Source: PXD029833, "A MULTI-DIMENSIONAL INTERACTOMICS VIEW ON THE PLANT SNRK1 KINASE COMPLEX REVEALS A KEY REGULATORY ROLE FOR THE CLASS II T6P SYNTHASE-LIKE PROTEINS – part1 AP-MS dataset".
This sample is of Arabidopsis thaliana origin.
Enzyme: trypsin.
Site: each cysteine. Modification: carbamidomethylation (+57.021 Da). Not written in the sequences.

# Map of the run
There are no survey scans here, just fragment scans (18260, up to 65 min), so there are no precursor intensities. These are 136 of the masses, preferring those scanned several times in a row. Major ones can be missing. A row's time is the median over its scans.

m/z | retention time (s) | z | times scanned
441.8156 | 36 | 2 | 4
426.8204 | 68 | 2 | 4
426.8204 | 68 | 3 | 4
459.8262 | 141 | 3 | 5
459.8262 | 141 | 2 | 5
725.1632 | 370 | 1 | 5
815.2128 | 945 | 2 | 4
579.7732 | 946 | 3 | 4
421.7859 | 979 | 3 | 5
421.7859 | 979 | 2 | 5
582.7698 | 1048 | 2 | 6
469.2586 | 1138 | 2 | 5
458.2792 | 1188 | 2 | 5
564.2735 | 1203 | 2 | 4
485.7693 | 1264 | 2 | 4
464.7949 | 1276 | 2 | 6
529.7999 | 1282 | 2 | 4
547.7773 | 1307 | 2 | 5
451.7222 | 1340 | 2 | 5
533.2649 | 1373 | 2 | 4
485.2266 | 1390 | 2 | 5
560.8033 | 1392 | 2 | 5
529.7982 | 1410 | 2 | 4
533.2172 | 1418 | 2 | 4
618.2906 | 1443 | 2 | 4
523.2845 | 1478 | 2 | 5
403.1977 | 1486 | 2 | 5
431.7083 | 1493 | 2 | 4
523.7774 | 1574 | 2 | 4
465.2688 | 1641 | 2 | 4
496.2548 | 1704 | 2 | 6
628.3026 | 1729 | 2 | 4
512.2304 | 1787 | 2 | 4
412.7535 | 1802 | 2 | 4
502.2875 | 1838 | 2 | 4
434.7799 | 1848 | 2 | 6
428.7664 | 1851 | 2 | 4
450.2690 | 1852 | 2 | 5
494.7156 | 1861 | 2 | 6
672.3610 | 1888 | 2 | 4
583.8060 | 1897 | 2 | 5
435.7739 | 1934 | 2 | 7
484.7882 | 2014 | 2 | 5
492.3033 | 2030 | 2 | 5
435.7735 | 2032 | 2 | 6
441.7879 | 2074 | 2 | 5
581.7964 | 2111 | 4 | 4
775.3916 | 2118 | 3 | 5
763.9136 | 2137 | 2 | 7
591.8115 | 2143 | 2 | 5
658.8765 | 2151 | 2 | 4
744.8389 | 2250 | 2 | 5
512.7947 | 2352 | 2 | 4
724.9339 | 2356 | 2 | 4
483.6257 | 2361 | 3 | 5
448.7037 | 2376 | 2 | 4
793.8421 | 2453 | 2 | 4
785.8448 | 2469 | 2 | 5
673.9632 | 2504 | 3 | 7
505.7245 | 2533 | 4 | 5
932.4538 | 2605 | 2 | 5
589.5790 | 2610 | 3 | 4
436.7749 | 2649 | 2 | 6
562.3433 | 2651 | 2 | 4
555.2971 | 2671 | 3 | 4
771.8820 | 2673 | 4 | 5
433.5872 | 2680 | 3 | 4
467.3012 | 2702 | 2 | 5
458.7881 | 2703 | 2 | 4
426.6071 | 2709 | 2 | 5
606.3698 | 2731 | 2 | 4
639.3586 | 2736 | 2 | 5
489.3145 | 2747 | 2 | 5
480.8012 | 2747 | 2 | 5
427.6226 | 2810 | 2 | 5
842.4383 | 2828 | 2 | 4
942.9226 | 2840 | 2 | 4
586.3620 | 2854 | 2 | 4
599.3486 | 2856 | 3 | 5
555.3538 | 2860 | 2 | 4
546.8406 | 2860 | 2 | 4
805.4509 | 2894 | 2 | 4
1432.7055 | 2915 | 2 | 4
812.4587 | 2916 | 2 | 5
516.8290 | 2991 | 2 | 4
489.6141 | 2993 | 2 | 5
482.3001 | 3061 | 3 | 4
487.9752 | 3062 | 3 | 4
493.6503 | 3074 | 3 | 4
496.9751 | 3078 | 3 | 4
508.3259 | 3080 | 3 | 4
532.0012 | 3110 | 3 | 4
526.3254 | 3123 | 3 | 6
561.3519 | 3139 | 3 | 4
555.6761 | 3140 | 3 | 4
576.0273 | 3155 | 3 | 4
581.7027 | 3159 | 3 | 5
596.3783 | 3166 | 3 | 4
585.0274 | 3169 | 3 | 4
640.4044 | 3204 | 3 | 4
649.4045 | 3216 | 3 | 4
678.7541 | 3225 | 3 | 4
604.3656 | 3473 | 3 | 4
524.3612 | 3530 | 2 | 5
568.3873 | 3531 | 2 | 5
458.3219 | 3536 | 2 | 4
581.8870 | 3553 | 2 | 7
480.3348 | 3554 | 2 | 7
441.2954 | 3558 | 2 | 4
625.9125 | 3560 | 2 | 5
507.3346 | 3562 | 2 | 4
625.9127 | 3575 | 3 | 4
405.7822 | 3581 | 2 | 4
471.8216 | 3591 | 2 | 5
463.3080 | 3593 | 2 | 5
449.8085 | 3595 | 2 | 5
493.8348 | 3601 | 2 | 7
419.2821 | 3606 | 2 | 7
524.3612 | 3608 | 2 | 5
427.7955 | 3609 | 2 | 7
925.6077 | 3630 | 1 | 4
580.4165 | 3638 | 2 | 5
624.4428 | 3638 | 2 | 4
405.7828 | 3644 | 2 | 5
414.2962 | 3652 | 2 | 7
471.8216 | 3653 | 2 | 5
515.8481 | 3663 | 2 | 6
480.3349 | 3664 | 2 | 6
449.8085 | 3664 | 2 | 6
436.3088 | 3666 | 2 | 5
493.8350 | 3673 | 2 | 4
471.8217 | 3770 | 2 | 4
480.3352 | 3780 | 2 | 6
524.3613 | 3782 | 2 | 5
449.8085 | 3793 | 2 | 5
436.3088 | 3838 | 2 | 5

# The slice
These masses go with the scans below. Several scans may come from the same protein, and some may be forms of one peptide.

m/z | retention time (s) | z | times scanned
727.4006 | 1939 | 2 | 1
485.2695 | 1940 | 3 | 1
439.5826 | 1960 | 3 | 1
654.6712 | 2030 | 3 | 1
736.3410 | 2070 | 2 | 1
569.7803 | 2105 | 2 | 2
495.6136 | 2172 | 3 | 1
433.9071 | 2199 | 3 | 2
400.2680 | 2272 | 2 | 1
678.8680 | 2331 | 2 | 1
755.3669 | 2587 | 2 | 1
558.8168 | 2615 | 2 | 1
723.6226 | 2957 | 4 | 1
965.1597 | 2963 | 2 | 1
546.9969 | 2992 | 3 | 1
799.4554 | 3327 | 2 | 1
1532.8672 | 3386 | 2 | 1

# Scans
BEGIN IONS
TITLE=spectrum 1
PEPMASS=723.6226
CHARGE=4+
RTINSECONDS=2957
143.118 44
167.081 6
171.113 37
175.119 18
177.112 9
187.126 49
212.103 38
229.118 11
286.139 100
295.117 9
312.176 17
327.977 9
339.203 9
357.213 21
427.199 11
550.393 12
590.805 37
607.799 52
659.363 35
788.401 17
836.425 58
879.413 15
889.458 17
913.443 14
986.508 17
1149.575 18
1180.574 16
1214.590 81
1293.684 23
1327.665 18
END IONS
Fragment matches: 175.119 [y1] | 312.176 [y2] | 659.363 [y5] | 788.401 [y6] | 889.458 [y7] | 1214.590 [y10] | 607.799 [y10^2+] | 1327.665 [y11] | 836.425 [y21^3+] | 171.113 [b2] | 286.139 [b3] | 143.118 [a2] | 212.103 [int. PN] | 229.118 [int. LD]
Candidate: GLDVPNVDLVIHYELPNNTETFVHR (90%)

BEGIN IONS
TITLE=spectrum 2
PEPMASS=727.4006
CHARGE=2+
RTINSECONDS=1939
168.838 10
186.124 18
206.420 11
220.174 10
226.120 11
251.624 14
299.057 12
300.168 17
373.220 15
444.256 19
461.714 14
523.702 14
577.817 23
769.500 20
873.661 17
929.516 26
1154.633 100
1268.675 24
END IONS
Fragment matches: 373.220 [y3] | 444.256 [y4] | 769.500 [y7] | 929.516 [y8] | 1154.633 [y10] | 577.817 [y10^2+] | 1268.675 [y11] | 186.124 [b2] | 300.168 [b3] | 226.120 [int. PQ]
Candidate: GKNPQCLVLAPTR (99%)

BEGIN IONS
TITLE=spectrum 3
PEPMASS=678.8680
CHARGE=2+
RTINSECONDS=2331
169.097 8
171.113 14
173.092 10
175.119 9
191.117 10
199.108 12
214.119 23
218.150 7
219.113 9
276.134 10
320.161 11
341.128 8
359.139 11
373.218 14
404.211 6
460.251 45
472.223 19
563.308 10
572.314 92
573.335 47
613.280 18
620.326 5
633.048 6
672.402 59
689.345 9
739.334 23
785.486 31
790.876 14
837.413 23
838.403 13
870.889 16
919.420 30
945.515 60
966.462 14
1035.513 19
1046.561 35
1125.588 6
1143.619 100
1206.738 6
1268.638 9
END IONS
Fragment matches: 175.119 [y1] | 373.218 [y3] | 460.251 [y4] | 573.335 [y5] | 672.402 [y6] | 785.486 [y7] | 945.515 [y8] | 1046.561 [y9] | 1143.619 [y10] | 572.314 [y10^2+] | 214.119 [b2] | 563.308 [y10-H2O^2+] | 620.326 [y11-H2O^2+] | 171.113 [int. PT-CO] | 199.108 [int. PT] | 341.128 [int. PTC-H2O] | 359.139 [int. PTC] | 472.223 [int. PTCL]
Candidate: VNPTCLVLSPTR (99%)

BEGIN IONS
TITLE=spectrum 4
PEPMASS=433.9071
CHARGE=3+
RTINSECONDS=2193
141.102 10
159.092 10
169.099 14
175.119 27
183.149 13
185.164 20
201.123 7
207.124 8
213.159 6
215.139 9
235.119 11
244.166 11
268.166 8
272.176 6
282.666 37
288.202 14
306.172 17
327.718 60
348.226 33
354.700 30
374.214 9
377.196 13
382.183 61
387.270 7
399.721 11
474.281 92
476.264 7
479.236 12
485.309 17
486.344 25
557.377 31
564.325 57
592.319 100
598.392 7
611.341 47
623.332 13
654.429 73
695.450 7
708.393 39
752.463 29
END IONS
Fragment matches: 175.119 [y1] | 288.202 [y2] | 474.281 [y3] | 611.341 [y4] | 306.172 [y4^2+] | 708.393 [y5] | 354.700 [y5^2+] | 382.183 [b3] | 479.236 [b4] | 592.319 [b5] | 564.325 [a5] | 207.124 [int. PH-CO] | 235.119 [int. PH] | 159.092 [Imm-W]
Candidate: (-17.03)-QNRPIPHWIR (99%)
Probable second peptide in the scan: IGPLGLAPK, 2+, precursor 433.28. Ions: 244.166 [y2] | 268.166 [b3] | 485.309 [y5] | 598.392 [y6] | 752.463 [y8]

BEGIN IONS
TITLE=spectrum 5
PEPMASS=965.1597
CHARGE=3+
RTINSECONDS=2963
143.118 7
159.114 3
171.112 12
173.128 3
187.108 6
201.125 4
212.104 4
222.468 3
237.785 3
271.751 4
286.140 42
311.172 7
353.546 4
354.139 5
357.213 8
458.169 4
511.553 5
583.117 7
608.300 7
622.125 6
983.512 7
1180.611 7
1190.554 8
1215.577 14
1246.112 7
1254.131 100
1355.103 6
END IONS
Fragment matches: 1215.577 [y10] | 608.300 [y10^2+] | 171.112 [b2] | 286.140 [b3] | 1246.112 [y21-NH3^2+] | 143.118 [a2] | 311.172 [int. VPN]
Candidate: GLDVPNVDLVIHYELPN(+0.98)NTETFVHR as its M+1 isotope (30%); or GLDVPNVDLVIHYELPNN(+0.98)TETFVHR as its M+1 isotope (20%); or GLDVPNVDLVIHYELPNNTETFVHR as its M+2 isotope (5%); or anything else (45%)

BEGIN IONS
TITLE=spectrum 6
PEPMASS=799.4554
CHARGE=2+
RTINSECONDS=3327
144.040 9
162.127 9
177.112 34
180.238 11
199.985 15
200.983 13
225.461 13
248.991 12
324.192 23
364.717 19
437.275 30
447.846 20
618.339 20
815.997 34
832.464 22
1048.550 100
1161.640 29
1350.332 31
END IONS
Fragment matches: 618.339 [y5] | 832.464 [y7] | 1048.550 [y9] | 1161.640 [y10] | 324.192 [b3] | 437.275 [b4]
Candidate: (-17.03)-QVILLSETIQELTK (90%)

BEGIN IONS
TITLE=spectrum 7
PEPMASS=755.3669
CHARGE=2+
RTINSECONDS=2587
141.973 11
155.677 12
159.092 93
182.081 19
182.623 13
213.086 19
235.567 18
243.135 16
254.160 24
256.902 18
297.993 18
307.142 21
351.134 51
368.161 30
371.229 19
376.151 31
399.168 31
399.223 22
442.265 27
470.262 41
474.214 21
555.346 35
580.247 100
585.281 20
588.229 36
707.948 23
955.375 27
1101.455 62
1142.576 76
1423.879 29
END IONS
Fragment matches: 182.081 [y1] | 368.161 [y2] | 580.247 [y4] | 955.375 [y7] | 371.229 [b3] | 555.346 [b5] | 1142.576 [b10] | 213.086 [int. DP] | 243.135 [int. EL] | 376.151 [int. PYD] | 399.168 [int. PDW] | 442.265 [int. KELA] | 588.229 [int. PYDPD] | 159.092 [Imm-W]
Candidate: LKELAPYDPDWY (85%); or anything else (15%)

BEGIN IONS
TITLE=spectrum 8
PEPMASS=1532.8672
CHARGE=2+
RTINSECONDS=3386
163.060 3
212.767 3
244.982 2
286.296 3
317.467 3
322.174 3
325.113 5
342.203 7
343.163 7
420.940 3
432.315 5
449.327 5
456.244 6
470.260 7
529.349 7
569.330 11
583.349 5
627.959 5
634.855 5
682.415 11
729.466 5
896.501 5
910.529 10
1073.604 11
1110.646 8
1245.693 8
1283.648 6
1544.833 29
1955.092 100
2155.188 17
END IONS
Fragment matches: 529.349 [y4] | 729.466 [y6] | 1073.604 [y10] | 1245.693 [y12] | 1544.833 [y15] | 1955.092 [y19] | 2155.188 [y21] | 343.163 [b3] | 456.244 [b4] | 569.330 [b5] | 682.415 [b6] | 910.529 [b8] | 1110.646 [b10] | 342.203 [int. DLL] | 470.260 [int. QDLL]
Candidate: VQDLLLLDVTPLSLGLETAGGVMTVLIQR (90%)

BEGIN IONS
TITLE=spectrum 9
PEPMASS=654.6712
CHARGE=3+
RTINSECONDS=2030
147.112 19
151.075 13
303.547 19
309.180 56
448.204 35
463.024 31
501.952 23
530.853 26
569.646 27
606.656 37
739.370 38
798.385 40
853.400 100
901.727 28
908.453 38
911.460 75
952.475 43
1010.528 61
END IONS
Fragment matches: 147.112 [y1] | 448.204 [y4] | 739.370 [y6] | 853.400 [y7] | 952.475 [y8] | 606.656 [y16^3+] | 798.385 [b8] | 911.460 [b9] | 1010.528 [b10] | 908.453 [b17^2+]
Candidate: SGPAEKPMIVVNYKGEDK (90%)

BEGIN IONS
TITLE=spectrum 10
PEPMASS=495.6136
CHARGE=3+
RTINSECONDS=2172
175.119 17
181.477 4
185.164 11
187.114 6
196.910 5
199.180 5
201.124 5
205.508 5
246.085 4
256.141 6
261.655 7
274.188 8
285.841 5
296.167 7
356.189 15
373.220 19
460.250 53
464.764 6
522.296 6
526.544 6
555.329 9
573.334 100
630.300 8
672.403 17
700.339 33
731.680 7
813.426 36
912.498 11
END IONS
Compared with scan 3, the neutral mass is about 128.10 Da heavier. The peaks in common include scan 3's y1, y3, y4, y5 and y6.
Fragment matches: 175.119 [y1] | 373.220 [y3] | 187.114 [y3^2+] | 460.250 [y4] | 573.334 [y5] | 672.403 [y6] | 700.339 [b6] | 813.426 [b7] | 912.498 [b8] | 356.189 [y3-NH3] | 555.329 [y5-H2O] | 522.296 [b5-H2O] | 261.655 [b5-H2O^2+] | 201.124 [int. LS]
Candidate: KVNPTCLVLSPTR (99%)

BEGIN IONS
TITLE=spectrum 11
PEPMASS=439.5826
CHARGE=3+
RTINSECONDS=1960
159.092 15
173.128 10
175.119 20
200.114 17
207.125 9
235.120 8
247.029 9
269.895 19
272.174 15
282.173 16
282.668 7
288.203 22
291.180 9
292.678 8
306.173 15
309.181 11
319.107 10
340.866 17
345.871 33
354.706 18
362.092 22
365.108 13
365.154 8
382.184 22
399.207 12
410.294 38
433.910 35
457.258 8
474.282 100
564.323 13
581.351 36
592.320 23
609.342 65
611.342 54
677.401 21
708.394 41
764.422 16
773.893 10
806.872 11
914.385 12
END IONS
Compared with scan 4, the neutral mass is about 17.03 Da heavier. Recurring here: that scan's y1, y2, y3, y4, y4^2+, y5 and y5^2+. Shifted by that mass: that scan's b3 to 399.207, b5 to 609.342.
Fragment matches: 175.119 [y1] | 288.203 [y2] | 474.282 [y3] | 611.342 [y4] | 306.173 [y4^2+] | 708.394 [y5] | 354.706 [y5^2+] | 399.207 [b3] | 609.342 [b5] | 457.258 [y3-NH3] | 382.184 [b3-NH3] | 592.320 [b5-NH3] | 581.351 [a5] | 433.910 [p-NH3^3+] | 207.125 [int. PH-CO] | 235.120 [int. PH] | 159.092 [Imm-W]
Candidate: QNRPIPHWIR (99%)

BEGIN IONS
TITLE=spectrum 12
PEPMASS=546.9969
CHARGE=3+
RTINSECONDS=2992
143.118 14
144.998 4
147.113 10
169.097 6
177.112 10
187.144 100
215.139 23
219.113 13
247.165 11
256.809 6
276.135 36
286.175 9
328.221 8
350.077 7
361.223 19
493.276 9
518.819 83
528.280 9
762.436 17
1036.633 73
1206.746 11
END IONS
Fragment matches: 147.113 [y1] | 1036.633 [y9] | 518.819 [y9^2+] | 1206.746 [y11] | 215.139 [b2] | 286.175 [b3] | 187.144 [a2] | 169.097 [int. PA] | 219.113 [int. AF] | 276.135 [int. AFG]
Candidate: TLAFGIPAIMHVLKK (90%)

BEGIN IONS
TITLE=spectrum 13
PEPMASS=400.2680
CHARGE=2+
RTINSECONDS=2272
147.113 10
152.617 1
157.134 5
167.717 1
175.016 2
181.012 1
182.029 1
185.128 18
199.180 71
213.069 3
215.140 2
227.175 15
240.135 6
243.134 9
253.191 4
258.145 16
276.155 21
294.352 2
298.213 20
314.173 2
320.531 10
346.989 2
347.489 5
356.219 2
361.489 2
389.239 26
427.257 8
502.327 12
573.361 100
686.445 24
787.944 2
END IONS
Fragment matches: 147.113 [y1] | 276.155 [y2] | 389.239 [y3] | 502.327 [y4] | 573.361 [y5] | 686.445 [y6] | 227.175 [b2] | 298.213 [b3] | 258.145 [y2-H2O] | 199.180 [a2] | 157.134 [int. IA-CO] | 185.128 [int. IA] | 215.140 [int. LE-CO] | 243.134 [int. LE] | 356.219 [int. LLE] | 427.257 [int. ALLE]
Candidate: LIALLEK (99%)

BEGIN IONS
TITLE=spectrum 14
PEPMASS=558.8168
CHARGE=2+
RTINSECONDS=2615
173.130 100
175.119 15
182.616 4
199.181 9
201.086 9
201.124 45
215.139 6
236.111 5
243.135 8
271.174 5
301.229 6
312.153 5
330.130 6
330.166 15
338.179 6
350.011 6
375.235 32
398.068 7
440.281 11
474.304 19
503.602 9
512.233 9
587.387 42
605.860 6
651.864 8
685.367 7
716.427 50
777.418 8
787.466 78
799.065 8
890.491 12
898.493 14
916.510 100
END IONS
Fragment matches: 175.119 [y1] | 375.235 [y3] | 474.304 [y4] | 587.387 [y5] | 716.427 [y6] | 787.466 [y7] | 916.510 [y8] | 201.124 [b2] | 330.166 [b3] | 271.174 [y2-NH3] | 898.493 [y8-H2O] | 312.153 [b3-H2O] | 512.233 [b5-H2O] | 173.130 [a2] | 201.086 [int. EA] | 215.139 [int. LE-CO] | 243.135 [int. LE] | 330.130 [int. EAE]
Candidate: SLEAELVSLR (99%)

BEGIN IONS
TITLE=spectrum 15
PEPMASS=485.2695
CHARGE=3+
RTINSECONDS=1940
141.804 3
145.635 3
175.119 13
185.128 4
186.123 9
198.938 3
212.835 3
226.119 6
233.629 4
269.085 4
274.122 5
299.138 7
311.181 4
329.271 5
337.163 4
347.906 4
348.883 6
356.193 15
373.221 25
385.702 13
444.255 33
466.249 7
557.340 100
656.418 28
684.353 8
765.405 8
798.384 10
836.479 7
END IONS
The same neutral mass as scan 2, at another charge and at about the same time. Recurring here: scan 2's b2, y3 and y4.
Fragment matches: 175.119 [y1] | 373.221 [y3] | 444.255 [y4] | 557.340 [y5] | 656.418 [y6] | 186.123 [b2] | 798.384 [b7] | 356.193 [y3-NH3] | 185.128 [int. LA] | 226.119 [int. PQ] | 274.122 [int. CL]
Candidate: GKNPQCLVLAPTR (99%)

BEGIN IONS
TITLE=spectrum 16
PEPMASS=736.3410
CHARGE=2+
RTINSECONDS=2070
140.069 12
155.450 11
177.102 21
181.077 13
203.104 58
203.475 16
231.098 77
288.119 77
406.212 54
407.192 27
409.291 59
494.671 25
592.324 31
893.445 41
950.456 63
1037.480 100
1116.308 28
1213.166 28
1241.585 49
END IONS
Fragment matches: 406.212 [y3] | 592.324 [y5] | 893.445 [y8] | 950.456 [y9] | 1037.480 [y10] | 1241.585 [y12] | 231.098 [b2] | 288.119 [b3] | 203.104 [a2]
Candidate: TEGFSGSDVSVCVK (99%)

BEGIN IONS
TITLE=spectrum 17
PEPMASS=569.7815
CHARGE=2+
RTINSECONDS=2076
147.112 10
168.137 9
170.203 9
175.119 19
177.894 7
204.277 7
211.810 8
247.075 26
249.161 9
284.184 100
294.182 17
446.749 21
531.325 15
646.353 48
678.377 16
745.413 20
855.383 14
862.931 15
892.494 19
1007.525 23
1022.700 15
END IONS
Fragment matches: 175.119 [y1] | 531.325 [y4] | 646.353 [y5] | 745.413 [y6] | 892.494 [y7] | 446.749 [y7^2+] | 1007.525 [y8] | 247.075 [b2]
Candidate: MDFVDDKLR (99%)

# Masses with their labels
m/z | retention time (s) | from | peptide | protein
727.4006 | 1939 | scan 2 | GKNPQCLVLAPTR | RH9
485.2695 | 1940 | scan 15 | GKNPQCLVLAPTR | RH9
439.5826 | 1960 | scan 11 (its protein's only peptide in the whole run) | QNRPIPHWIR | RPL39A (rests on one peptide)
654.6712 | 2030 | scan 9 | SGPAEKPMIVVNYKGEDK | HSP70-3
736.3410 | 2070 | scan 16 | TEGFSGSDVSVCVK | SKD1
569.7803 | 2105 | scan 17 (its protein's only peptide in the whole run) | MDFVDDKLR | At2g16710 (or a close relative) (rests on one peptide)
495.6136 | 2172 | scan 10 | KVNPTCLVLSPTR | RH5
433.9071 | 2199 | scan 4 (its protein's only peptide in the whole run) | (-17.03)-QNRPIPHWIR | RPL39A (rests on one peptide)
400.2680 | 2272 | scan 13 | LIALLEK | RH5
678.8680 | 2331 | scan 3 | VNPTCLVLSPTR | RH5
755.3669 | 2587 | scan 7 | LKELAPYDPDWY | RPS19A (or a close relative)
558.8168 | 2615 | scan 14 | SLEAELVSLR | NUA
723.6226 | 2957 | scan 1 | GLDVPNVDLVIHYELPNNTETFVHR | RH9
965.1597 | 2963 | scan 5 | GLDVPNVDLVIHYELPN(+0.98)NTETFVHR as its M+1 isotope (only a guess) | RH9, if the peptide is right
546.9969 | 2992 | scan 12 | TLAFGIPAIMHVLKK | RH5
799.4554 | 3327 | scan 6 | (-17.03)-QVILLSETIQELTK | NUA
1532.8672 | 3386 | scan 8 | VQDLLLLDVTPLSLGLETAGGVMTVLIQR | HSP70-3

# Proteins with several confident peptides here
- Scans 1, 2 and 15: 2 peptides of DEAD-box ATP-dependent RNA helicase 9, mitochondrial (RH9, Q9LUW6). These scans cover residues 188-200 and 423-447 of its 610 residues. Scan 5 may belong here too.
- Scans 3, 10, 12 and 13: 4 peptides of DEAD-box ATP-dependent RNA helicase 5 (RH5, Q9C551). These scans cover residues 165-179, 189-201 and 354-360 of its 537 residues.
- Scans 6 and 14: 2 peptides of Nuclear-pore anchor (NUA, A4GSN8). These scans cover residues 1002-1011 and 1091-1104 of its 2093 residues.
- Scans 8 and 9: 2 peptides of Heat shock 70 kDa protein 3 (HSP70-3, O65719). These scans cover residues 99-116 and 394-422 of its 649 residues.